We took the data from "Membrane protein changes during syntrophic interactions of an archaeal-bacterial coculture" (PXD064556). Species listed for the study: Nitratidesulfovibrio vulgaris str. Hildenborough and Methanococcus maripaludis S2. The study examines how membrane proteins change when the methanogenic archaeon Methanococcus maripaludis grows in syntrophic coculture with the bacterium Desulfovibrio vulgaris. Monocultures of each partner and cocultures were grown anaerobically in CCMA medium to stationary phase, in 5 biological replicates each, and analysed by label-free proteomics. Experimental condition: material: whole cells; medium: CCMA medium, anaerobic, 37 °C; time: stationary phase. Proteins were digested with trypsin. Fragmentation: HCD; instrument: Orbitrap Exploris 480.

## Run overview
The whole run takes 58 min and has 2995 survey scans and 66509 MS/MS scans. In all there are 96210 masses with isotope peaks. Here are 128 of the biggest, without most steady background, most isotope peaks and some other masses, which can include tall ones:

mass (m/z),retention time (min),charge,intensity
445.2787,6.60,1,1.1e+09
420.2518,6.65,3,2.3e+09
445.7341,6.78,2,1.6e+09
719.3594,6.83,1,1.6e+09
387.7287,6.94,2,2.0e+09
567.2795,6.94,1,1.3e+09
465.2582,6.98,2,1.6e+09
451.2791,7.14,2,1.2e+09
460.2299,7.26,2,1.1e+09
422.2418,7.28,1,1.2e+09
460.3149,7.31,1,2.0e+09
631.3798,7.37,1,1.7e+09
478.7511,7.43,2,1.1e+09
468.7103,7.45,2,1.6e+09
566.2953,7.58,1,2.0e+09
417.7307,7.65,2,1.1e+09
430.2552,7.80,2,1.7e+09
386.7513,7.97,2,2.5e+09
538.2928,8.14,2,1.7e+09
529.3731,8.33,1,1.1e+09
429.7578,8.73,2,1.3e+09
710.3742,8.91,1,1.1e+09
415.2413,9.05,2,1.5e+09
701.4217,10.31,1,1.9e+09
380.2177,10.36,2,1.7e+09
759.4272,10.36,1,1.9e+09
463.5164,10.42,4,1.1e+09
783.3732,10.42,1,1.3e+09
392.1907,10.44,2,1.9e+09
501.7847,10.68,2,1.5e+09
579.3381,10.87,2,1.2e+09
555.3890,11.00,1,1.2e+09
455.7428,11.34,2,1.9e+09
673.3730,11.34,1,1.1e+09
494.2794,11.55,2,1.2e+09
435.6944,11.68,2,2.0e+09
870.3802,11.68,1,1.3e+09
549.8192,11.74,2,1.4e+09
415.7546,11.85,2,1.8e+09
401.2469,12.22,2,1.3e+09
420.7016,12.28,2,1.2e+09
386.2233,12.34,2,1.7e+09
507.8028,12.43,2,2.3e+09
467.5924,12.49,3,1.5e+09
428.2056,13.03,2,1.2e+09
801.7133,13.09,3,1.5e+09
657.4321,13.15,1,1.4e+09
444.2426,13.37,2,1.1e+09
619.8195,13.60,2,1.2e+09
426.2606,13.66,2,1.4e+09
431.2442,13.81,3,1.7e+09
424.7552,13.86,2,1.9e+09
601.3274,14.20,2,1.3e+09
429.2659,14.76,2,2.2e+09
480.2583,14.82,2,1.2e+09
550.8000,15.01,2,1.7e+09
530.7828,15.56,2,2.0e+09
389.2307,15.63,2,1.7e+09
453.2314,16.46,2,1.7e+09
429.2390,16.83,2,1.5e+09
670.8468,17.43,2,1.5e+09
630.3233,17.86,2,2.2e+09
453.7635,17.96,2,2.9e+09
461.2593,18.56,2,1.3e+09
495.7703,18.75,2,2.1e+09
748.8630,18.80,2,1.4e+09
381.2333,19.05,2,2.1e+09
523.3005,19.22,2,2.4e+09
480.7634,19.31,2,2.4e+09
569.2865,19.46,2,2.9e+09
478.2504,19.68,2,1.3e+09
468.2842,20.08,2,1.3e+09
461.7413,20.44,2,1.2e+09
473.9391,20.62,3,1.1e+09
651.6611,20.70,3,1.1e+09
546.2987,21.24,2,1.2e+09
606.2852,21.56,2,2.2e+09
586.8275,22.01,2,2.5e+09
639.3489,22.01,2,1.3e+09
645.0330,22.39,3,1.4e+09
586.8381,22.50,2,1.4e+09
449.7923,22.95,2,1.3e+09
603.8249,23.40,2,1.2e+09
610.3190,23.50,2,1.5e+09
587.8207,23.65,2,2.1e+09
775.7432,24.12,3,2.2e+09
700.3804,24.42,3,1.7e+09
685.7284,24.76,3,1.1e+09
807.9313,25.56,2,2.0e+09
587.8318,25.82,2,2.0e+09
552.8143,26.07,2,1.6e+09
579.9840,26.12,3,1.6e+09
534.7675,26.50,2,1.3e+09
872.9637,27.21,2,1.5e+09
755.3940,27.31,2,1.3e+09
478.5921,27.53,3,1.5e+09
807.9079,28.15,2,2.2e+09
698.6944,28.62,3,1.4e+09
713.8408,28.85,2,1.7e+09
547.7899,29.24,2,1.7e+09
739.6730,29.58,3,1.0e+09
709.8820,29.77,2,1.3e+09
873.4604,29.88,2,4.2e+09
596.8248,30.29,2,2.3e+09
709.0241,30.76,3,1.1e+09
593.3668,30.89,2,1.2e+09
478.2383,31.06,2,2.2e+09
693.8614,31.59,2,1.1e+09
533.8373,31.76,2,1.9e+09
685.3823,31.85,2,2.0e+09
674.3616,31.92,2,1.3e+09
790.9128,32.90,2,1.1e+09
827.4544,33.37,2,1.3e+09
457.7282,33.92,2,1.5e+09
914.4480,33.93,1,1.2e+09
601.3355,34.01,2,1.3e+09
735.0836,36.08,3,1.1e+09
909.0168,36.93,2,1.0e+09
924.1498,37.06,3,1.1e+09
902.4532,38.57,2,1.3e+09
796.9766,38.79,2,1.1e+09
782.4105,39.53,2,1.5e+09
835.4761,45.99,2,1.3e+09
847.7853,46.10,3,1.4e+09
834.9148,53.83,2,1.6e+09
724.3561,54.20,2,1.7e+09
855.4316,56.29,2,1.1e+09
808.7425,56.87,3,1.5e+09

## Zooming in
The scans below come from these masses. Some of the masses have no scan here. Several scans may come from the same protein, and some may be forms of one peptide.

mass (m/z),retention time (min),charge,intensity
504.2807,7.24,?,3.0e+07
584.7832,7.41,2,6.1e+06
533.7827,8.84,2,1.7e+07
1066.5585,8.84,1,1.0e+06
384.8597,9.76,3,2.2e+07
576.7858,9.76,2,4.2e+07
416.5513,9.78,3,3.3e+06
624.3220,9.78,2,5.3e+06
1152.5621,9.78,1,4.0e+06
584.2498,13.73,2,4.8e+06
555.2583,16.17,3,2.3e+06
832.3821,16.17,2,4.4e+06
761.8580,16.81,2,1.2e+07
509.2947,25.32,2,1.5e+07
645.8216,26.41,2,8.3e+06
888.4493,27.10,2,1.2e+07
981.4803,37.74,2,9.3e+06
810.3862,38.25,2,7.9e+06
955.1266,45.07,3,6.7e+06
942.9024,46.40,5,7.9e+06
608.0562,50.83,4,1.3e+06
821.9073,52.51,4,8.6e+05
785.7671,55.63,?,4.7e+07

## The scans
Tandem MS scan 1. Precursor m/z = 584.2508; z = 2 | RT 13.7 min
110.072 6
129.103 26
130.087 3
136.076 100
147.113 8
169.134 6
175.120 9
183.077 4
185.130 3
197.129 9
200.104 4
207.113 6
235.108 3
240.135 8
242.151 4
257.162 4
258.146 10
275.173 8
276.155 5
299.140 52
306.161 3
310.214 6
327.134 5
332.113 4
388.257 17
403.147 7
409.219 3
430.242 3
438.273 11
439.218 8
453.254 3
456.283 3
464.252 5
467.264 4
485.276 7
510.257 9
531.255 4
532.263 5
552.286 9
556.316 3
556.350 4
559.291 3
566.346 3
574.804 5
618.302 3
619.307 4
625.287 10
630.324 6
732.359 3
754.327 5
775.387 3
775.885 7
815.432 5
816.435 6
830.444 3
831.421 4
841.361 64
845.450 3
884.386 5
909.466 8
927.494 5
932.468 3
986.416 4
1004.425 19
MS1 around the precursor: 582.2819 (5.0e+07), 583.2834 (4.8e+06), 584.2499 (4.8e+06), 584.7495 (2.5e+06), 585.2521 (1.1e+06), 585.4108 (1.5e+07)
Matches:
  YYSEDAYEK, confident, 99%
Annotated peaks: 129.10 y1-H2O, 130.09 y1-NH3, 136.08 imm. Y, 147.11 y1, 207.11 int AY-CO, 235.11 int AY, 258.15 y2-H2O, 276.16 y2, 299.14 a2, 327.13 b2, 403.15 int SEDA, 439.22 y3, 510.26 y4, 625.29 y5, 754.33 y6, 841.36 y7, 986.42 y8-H2O, 1004.43 y8

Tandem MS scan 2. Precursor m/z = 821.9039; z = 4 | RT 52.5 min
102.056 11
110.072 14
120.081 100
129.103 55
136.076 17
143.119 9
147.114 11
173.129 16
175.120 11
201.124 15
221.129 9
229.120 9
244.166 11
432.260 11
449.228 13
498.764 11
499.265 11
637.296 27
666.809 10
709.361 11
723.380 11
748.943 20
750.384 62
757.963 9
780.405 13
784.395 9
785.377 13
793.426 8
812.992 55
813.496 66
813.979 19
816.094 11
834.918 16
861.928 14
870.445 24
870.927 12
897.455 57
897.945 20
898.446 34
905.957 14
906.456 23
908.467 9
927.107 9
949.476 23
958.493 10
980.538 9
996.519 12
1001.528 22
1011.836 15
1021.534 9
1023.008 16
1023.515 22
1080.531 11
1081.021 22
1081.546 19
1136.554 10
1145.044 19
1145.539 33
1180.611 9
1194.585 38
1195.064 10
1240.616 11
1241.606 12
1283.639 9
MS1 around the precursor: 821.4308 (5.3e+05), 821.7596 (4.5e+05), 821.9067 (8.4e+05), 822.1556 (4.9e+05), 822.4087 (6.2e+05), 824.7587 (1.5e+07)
Matches:
  HISSPDLFVEDFSAAVDFIGTQDFVDREK, confident, 99%
Annotated peaks: 102.06 imm. E, 110.07 imm. H, 120.08 imm. F, 129.10 y1-H2O, 147.11 y1, 173.13 int IS-CO, 201.12 int IS, 229.12 int DL, 432.26 y3, 449.23 b8(2+), 498.76 b9(2+), 499.27 b9(2+)+i, 637.30 b6, 750.38 b7, 785.38 y13(2+), 793.43 y6, 834.92 y14(2+), 861.93 y15-NH3(2+), 870.45 y15(2+), 897.46 b8, 905.96 y16(2+), 906.46 y16(2+)+i, 949.48 y17(2+), 996.52 b9, 1023.01 y18(2+), 1023.52 y18(2+)+i, 1080.53 y19(2+), 1145.04 y20(2+), 1145.54 y20(2+)+i, 1194.59 y10

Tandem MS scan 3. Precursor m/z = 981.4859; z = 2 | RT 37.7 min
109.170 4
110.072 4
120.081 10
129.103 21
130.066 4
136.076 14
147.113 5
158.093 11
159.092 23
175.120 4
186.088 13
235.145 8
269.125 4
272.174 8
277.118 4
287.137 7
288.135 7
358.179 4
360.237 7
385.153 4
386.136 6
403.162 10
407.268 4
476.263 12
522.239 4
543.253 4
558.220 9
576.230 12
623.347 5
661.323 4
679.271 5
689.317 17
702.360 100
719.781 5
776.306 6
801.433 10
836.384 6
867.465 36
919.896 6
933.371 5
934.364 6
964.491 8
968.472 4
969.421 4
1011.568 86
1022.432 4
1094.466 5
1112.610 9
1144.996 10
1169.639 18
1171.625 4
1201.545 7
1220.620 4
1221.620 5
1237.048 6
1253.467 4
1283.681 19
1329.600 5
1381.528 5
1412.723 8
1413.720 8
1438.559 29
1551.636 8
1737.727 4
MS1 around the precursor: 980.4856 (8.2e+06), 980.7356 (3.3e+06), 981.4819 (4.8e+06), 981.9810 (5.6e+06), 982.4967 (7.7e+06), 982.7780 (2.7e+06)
Matches:
  WTDFENGTPLVPEGFPR, probable, 90%
Annotated peaks: 120.08 imm. F, 158.09 y1-NH3, 159.09 imm. W, 175.12 y1, 272.17 y2, 277.12 int FE, 288.14 b2, 385.15 b3-H2O, 403.16 b3, 407.27 int PLVP, 476.26 y4, 679.27 b5, 702.36 y6, 801.43 y7, 933.37 b8-H2O, 934.36 b8-NH3, 1011.57 y9, 1112.61 y10, 1169.64 y11, 1283.68 y12, 1412.72 y13, 1413.72 y13+i

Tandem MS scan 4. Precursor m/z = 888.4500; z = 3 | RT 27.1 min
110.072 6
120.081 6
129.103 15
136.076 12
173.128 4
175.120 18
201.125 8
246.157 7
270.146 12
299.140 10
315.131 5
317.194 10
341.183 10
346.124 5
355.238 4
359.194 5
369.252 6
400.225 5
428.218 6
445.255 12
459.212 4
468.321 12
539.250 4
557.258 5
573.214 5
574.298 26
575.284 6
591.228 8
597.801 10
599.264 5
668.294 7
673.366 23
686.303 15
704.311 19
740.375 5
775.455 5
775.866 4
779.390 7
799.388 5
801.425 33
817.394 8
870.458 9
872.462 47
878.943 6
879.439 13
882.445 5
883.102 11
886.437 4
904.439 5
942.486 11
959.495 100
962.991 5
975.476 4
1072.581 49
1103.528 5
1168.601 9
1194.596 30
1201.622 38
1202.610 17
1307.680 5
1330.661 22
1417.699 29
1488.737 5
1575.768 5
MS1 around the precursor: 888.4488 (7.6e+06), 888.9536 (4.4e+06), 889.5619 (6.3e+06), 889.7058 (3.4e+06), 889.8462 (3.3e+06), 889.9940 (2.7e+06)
Matches:
  YYSEDAYEKAAEPKELYIVPGAR via the M+1 peak, possible, 55%
Annotated peaks: 136.08 imm. Y, 175.12 y1, 246.16 y2, 299.14 a2, 400.23 y4, 775.46 y7, 882.45 parent-NH3(3+), 1168.60 y21(2+)

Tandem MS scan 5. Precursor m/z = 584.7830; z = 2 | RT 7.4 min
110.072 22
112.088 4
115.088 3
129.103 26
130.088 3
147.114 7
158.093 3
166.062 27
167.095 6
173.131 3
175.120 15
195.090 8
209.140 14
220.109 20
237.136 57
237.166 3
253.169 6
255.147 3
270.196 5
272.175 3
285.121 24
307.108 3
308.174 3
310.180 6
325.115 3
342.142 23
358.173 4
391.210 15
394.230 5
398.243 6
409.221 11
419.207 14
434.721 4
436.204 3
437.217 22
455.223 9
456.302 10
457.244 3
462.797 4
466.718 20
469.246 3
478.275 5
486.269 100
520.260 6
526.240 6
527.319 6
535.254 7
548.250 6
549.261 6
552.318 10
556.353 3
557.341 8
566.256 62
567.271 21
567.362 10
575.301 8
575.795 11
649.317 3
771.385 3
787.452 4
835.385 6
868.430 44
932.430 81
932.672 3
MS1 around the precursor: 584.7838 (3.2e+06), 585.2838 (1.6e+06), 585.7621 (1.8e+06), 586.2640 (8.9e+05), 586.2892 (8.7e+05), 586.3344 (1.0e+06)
Matches:
  VHPGENVGM(ox)GR, confident, 99%
Annotated peaks: 110.07 imm. H, 112.09 imm. R-NH3, 158.09 y1-NH3, 175.12 y1, 209.14 a2, 237.14 b2, 358.17 b7-H2O(2+), 391.21 b4, 434.72 y9-CH4SO(2+), 436.20 y4, 466.72 y9(2+), 520.26 b5, 526.24 y10-H2O(2+), 535.25 y10(2+), 649.32 y6, 771.39 y8-CH4SO, 835.39 y8, 868.43 y9-CH4SO, 932.43 y9

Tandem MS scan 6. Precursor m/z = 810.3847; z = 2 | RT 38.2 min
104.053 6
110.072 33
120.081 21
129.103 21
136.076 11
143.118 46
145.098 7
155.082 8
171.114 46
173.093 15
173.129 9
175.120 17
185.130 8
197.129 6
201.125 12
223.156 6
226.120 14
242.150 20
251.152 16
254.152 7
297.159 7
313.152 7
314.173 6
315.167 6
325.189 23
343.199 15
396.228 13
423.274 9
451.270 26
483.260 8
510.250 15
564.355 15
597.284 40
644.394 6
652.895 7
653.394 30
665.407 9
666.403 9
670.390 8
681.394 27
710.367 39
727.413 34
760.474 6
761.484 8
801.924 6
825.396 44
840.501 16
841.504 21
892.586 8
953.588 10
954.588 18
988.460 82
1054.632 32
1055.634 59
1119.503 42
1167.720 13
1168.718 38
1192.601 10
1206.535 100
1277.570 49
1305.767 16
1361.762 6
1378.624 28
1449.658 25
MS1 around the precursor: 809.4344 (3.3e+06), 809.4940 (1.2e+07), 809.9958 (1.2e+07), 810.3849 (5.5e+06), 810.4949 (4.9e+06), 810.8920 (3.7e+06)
Matches:
  AVATASMYDISGMFR, confident, 99%
Annotated peaks: 104.05 imm. M, 120.08 imm. F, 136.08 imm. Y, 143.12 a2, 145.10 int AT-CO, 155.08 int AT-H2O, 171.11 b2, 173.09 int AT, 175.12 y1, 242.15 b3, 325.19 b4-H2O, 343.20 b4, 396.23 b5-H2O, 483.26 b6-H2O, 510.25 y4, 597.28 y5, 710.37 y6, 825.40 y7, 988.46 y8, 1119.50 y9, 1206.54 y10, 1277.57 y11, 1378.62 y12, 1449.66 y13
Likely interfering peptide: SLIHLTLLGPEGLVR (2+), giving 201.13 b2, 451.27 b4, 564.36 b5, 670.39 y6, 727.41 y7, 840.50 y8, 953.59 y9, 1054.63 y10, 1167.72 y11

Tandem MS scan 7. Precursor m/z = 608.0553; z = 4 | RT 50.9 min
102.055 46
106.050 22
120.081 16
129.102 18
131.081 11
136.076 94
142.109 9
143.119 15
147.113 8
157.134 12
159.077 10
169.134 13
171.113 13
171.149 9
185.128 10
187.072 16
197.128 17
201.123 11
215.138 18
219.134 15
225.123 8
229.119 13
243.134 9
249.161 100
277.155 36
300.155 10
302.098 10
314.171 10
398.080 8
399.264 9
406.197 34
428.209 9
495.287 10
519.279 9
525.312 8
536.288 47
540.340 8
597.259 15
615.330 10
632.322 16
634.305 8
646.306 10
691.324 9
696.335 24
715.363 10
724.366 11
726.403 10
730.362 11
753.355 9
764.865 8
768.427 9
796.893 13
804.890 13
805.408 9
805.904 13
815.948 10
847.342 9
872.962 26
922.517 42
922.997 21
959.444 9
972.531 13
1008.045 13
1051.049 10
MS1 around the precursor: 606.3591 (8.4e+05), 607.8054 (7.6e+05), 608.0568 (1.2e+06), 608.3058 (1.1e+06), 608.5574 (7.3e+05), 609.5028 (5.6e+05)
Matches: no confident match

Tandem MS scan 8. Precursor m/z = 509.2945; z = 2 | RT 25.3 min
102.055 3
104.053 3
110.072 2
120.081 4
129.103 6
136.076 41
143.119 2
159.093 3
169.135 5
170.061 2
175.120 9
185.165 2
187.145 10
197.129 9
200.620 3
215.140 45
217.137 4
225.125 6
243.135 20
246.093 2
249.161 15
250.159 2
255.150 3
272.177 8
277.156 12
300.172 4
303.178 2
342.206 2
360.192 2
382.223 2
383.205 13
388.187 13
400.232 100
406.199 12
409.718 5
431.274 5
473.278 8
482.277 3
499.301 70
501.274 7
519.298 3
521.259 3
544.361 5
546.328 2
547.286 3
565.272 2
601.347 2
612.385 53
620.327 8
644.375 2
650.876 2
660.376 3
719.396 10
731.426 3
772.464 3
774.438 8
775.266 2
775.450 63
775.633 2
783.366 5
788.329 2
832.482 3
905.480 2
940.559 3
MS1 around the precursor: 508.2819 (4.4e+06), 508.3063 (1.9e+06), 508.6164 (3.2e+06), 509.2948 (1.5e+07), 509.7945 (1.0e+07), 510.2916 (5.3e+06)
Matches:
  ELYIVPGAR, confident, 99%
Annotated peaks: 102.06 a1, 136.08 imm. Y, 169.14 int VP-CO, 175.12 y1, 197.13 int VP, 200.62 y4(2+), 215.14 a2, 225.13 b2-H2O, 243.14 b2, 249.16 int LY-CO, 277.16 int LY, 303.18 y3, 382.22 y4-H2O, 383.21 y4-NH3, 388.19 b3-H2O, 400.23 y4, 406.20 b3, 473.28 int YIVP, 482.28 y5-NH3, 499.30 y5, 501.27 b4-H2O, 612.39 y6, 775.45 y7

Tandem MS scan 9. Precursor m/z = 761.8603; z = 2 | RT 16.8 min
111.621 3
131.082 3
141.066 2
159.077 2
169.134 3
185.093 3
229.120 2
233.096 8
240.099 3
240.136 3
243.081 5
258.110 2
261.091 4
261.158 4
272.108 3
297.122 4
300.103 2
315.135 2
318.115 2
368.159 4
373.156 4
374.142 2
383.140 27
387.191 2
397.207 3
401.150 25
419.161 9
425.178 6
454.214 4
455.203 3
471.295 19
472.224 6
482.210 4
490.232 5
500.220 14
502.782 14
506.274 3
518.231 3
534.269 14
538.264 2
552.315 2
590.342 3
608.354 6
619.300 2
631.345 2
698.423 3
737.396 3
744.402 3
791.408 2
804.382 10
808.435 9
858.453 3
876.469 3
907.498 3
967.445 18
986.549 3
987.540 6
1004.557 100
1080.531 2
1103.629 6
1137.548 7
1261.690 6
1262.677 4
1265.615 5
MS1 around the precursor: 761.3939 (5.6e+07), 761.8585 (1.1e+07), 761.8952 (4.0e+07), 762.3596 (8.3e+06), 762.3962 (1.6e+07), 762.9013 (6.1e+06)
Matches:
  EQGAGIYGQNMAQR, confident, 99%
Annotated peaks: 240.10 b2-H2O, 258.11 b2, 297.12 b3-H2O, 315.14 b3, 368.16 b4-H2O, 425.18 b5-H2O, 538.26 b6-H2O, 619.30 y5, 804.38 y7, 967.45 y8, 1080.53 y9, 1137.55 y10, 1265.62 y12
Likely interfering peptide: EMGTVPVAEHPLNK (2+), giving 261.09 b2, 261.16 y2, 318.12 b3, 419.16 b4, 471.30 y4, 518.23 b5, 608.35 y5, 737.40 y6, 808.44 y7, 907.50 y8, 1004.56 y9, 1103.63 y10, 1261.69 y12

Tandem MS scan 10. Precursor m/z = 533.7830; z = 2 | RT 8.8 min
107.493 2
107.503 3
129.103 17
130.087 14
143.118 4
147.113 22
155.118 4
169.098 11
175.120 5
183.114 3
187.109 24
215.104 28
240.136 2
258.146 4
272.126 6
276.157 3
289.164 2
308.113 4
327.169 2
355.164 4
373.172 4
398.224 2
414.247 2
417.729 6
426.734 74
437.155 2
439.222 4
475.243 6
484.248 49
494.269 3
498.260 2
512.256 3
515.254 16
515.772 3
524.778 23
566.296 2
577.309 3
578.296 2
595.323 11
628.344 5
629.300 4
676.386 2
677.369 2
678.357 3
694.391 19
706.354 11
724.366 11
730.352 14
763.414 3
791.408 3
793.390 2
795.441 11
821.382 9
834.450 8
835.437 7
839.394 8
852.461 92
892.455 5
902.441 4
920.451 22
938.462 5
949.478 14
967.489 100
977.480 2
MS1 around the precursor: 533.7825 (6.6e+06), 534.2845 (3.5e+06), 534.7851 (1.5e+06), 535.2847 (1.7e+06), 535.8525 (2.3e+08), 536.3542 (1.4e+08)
Matches:
  VDGTVRYEK, confident, 99%
Annotated peaks: 129.10 y1-H2O, 130.09 y1-NH3, 147.11 y1, 187.11 a2, 215.10 b2, 258.15 y2-H2O, 272.13 b3, 276.16 y2, 355.16 b4-H2O, 373.17 b4, 398.22 y6(2+), 414.25 int GTVR, 417.73 y7-H2O(2+), 426.73 y7(2+), 439.22 y3, 475.24 y8-H2O(2+), 484.25 y8(2+), 524.78 parent-H2O(2+), 577.31 y4-H2O, 578.30 y4-NH3, 595.32 y4, 628.34 b6, 676.39 y5-H2O, 677.37 y5-NH3, 694.39 y5, 763.41 a7, 791.41 b7, 795.44 y6, 834.45 y7-H2O, 835.44 y7-NH3, 852.46 y7, 892.46 a8, 902.44 b8-H2O, 920.45 b8, 949.48 y8-H2O, 967.49 y8

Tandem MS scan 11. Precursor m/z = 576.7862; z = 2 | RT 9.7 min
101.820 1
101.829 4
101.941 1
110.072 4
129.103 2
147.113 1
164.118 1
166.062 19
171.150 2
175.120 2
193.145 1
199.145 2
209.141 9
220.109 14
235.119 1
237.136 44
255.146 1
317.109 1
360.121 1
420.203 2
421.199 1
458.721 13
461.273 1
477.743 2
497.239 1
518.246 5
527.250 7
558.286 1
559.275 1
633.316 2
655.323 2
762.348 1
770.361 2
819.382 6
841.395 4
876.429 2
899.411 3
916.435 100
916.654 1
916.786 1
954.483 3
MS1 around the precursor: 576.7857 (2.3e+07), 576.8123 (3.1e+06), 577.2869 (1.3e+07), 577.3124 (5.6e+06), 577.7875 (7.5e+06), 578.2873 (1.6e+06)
Against scan 5, this peptide measures about 15.99 Da lighter. Recurring here: that scan's b2 and y1. Shifted by that mass, divided by the ion's charge: scan 5's y4 to 420.20, y6 to 633.32, y8 to 819.38, y9 to 916.44, y9(2+) to 458.72.
Matches:
  VHPGENVGMGR, confident, 99%
Annotated peaks: 110.07 imm. H, 175.12 y1, 209.14 a2, 235.12 int HP, 237.14 b2, 420.20 y4, 458.72 y9(2+), 497.24 int PGENV, 518.25 y10-H2O(2+), 527.25 y10(2+), 633.32 y6, 819.38 y8, 899.41 y9-NH3, 916.44 y9

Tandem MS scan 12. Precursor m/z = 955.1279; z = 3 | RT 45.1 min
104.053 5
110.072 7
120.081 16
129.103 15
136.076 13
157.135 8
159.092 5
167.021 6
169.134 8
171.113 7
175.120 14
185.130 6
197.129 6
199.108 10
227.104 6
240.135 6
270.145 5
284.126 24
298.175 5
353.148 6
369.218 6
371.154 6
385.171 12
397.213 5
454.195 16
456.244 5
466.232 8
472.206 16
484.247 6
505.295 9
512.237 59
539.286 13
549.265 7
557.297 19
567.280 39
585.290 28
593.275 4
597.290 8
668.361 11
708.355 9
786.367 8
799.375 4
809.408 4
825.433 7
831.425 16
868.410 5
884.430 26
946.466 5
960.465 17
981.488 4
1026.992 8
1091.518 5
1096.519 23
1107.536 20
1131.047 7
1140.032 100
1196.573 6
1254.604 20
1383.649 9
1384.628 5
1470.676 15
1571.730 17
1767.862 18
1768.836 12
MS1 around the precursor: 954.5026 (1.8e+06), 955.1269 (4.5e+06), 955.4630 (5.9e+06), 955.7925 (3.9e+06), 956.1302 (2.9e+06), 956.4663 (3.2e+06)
Matches:
  TPADSIPEGLDPVTSEFFEYYAMKR, confident, 98%
Annotated peaks: 104.05 imm. M, 120.08 imm. F, 136.08 imm. Y, 169.13 int PV-CO, 171.11 a2, 175.12 y1, 197.13 int PV, 199.11 b2, 227.10 int PE, 270.15 b3, 284.13 int PAD, 298.18 int SIP, 385.17 b4, 397.21 int IPEG, 454.20 b5-H2O, 472.21 b5, 505.30 y4, 512.24 int PEGLD, 557.30 a6, 567.28 b6-H2O, 585.29 b6, 668.36 y5, 786.37 y12(2+), 831.43 y6, 868.41 b9, 884.43 y14(2+), 960.47 y7, 981.49 b10, 1026.99 y17(2+), 1091.52 y18(2+), 1096.52 b11, 1107.54 y8, 1131.05 y19-H2O(2+), 1140.03 y19(2+), 1196.57 y20(2+), 1254.60 y9, 1383.65 y10, 1470.68 y11, 1571.73 y12, 1767.86 y14

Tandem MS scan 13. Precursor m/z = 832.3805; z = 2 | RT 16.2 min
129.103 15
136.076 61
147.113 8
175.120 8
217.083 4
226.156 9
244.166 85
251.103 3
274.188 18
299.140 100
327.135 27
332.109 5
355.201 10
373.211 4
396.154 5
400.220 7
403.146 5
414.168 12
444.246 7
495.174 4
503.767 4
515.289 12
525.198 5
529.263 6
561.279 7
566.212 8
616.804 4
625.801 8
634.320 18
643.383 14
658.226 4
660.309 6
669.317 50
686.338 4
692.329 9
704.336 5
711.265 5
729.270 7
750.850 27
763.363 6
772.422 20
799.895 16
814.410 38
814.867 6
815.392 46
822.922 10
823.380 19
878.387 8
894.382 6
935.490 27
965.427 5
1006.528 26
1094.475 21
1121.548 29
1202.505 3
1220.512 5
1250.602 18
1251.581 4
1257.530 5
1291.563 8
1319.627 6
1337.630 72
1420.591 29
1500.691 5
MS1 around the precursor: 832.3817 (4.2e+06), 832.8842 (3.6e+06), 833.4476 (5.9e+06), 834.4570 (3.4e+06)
Compared with scan 1, the neutral mass is about 496.26 Da heavier. Recurring here: that scan's b2 and y1. Moved by the same mass: scan 1's y2 to 772.42 (y7 here), y3 to 935.49 (y8 here), y4 to 1006.53 (y9 here), y5 to 1121.55 (y10 here), y6 to 1250.60 (y11 here).
Matches:
  YYSEDAYEKAAEPK, confident, 99%
Annotated peaks: 129.10 y1-H2O, 136.08 imm. Y, 147.11 y1, 217.08 int SE, 226.16 y2-H2O, 244.17 y2, 251.10 int YS, 299.14 a2, 327.14 b2, 332.11 int SED, 355.20 y3-H2O, 373.21 y3, 396.15 b3-H2O, 400.22 int EKAA, 403.15 int SEDA, 414.17 b3, 444.25 y4, 495.17 int YSED, 503.77 y9(2+), 515.29 y5, 525.20 b4-H2O, 561.28 y10(2+), 616.80 y11-H2O(2+), 625.80 y11(2+), 643.38 y6, 658.23 b5, 660.31 y12-H2O(2+), 669.32 y12(2+), 711.27 b6-H2O, 729.27 b6, 750.85 y13(2+), 772.42 y7, 823.38 parent-H2O(2+), 935.49 y8, 1006.53 y9, 1121.55 y10, 1202.51 b10-H2O, 1220.51 b10, 1250.60 y11, 1291.56 b11, 1319.63 y12-H2O, 1337.63 y12, 1420.59 b12, 1500.69 y13

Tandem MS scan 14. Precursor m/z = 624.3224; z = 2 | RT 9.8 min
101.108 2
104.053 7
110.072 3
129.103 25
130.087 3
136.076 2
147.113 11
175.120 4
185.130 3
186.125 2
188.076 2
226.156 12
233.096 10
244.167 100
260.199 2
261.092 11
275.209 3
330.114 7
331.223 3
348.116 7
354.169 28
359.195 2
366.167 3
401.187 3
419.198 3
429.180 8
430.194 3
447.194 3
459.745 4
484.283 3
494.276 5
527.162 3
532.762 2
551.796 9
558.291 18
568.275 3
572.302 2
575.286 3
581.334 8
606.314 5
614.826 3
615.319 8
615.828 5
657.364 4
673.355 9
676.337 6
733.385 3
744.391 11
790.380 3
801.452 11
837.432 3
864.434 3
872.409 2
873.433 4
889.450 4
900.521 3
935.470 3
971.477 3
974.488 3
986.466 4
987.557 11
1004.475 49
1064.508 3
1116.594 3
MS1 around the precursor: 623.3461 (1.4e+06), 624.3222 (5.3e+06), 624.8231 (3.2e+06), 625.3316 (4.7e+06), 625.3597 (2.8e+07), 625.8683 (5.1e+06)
Matches:
  MESVKTNVDPK, confident, 99%
Annotated peaks: 101.11 imm. K, 104.05 imm. M, 129.10 y1-H2O, 130.09 y1-NH3, 147.11 y1, 226.16 y2-H2O, 233.10 a2, 244.17 y2, 261.09 b2, 330.11 b3-H2O, 359.20 y3, 419.20 a4, 429.18 b4-H2O, 430.19 int TNVD, 447.19 b4, 494.28 y9(2+), 572.30 y5, 575.29 b5, 615.32 parent-H2O(2+), 673.36 y6, 676.34 b6, 790.38 b7, 801.45 y7, 889.45 b8, 900.52 y8, 986.47 b9-H2O, 987.56 y9, 1004.48 b9, 1116.59 y10

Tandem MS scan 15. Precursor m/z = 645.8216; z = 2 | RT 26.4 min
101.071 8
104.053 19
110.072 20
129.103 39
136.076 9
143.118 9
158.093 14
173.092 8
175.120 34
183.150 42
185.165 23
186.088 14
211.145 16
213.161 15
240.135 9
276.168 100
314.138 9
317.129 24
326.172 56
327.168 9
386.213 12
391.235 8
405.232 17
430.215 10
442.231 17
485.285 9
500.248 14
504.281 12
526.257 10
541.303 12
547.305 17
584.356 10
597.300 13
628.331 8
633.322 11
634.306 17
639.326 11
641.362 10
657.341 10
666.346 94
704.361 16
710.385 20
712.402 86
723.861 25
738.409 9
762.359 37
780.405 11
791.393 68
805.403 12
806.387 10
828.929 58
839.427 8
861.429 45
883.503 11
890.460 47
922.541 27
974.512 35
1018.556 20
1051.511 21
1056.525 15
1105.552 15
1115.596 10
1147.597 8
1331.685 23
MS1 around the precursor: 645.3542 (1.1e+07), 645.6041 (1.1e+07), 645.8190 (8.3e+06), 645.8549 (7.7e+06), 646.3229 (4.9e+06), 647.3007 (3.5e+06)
Matches:
  NAMLVQMAEQR, confident, 99%
Annotated peaks: 101.07 imm. Q, 104.05 imm. M, 158.09 a2, 175.12 y1, 186.09 b2, 317.13 b3, 430.22 b4, 634.31 y5, 639.33 b6-H2O, 657.34 b6, 762.36 y6, 861.43 y7, 974.51 y8, 1105.55 y9
Likely interfering peptide: VLNKADAPLPLDPSEKVSAEIDTR (4+), giving 213.16 b2, 276.17 y2, 504.28 y4, 633.32 y5, 641.36 b6, 704.36 y6, 712.40 b7, 791.39 y7, 890.46 y8, 922.54 b9, 1018.56 y9, 1147.60 y10, 1331.69 y12

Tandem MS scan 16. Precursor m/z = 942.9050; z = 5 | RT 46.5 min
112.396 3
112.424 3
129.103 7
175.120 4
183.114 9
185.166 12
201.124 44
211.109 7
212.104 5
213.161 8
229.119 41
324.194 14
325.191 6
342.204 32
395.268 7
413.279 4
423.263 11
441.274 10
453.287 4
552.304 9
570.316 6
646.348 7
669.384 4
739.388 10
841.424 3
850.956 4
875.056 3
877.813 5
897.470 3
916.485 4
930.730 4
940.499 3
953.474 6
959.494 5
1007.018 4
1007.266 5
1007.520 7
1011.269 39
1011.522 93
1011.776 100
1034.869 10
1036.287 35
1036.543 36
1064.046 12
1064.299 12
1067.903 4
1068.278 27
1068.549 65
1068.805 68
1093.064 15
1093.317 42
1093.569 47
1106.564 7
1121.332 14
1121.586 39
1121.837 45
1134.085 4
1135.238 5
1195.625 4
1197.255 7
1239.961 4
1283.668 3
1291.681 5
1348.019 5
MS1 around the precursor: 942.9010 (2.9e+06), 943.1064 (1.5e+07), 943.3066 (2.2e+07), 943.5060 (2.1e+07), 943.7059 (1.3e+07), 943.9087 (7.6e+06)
Matches: none found

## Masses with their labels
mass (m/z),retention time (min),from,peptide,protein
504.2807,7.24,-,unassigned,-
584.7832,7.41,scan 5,VHPGENVGM(ox)GR,rpmA
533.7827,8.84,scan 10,VDGTVRYEK,rpmA
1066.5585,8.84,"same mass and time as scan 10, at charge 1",VDGTVRYEK,rpmA
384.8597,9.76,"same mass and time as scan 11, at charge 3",VHPGENVGMGR,rpmA
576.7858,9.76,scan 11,VHPGENVGMGR,rpmA
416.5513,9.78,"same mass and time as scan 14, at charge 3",MESVKTNVDPK,Membrane protein (Q6LZ37)
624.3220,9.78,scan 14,MESVKTNVDPK,Membrane protein (Q6LZ37)
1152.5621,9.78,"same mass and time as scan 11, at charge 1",VHPGENVGMGR,rpmA
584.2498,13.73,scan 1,YYSEDAYEK,Membrane protein (Q6LZ37)
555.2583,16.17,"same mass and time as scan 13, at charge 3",YYSEDAYEKAAEPK,Membrane protein (Q6LZ37)
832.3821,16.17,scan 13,YYSEDAYEKAAEPK,Membrane protein (Q6LZ37)
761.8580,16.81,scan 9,EQGAGIYGQNMAQR,Membrane protein (Q6LZ37)
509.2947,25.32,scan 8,ELYIVPGAR,Membrane protein (Q6LZ37)
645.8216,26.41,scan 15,NAMLVQMAEQR,Membrane protein (Q6LZ37)
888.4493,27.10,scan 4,YYSEDAYEKAAEPKELYIVPGAR via the M+1 peak (uncertain),"Membrane protein (Q6LZ37), if the peptide is right"
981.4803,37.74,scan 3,WTDFENGTPLVPEGFPR,Membrane protein (Q6LZ37)
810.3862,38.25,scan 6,AVATASMYDISGMFR,Membrane protein (Q6LZ37)
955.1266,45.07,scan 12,TPADSIPEGLDPVTSEFFEYYAMKR,Membrane protein (Q6LZ37)
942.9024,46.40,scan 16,unassigned,-
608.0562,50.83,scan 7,unassigned,-
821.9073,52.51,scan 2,HISSPDLFVEDFSAAVDFIGTQDFVDREK,Membrane protein (Q6LZ37)
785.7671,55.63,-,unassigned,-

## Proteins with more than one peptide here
- Scans 1, 2, 3, 6, 8, 9, 12, 13, 14 and 15: 10 peptides of Membrane protein (MMP0792, Q6LZ37, Methanococcus maripaludis). These scans cover residues 4-14, 69-82, 103-131, 156-170, 183-235 and 282-304 of its 331 residues. Scan 4 may belong here too.
- Scans 5, 10 and 11: 2 peptides of Large ribosomal subunit protein bL27 (rpmA, Q72DK1, Nitratidesulfovibrio vulgaris). These scans cover residues 45-55 and 63-71 of its 87 residues.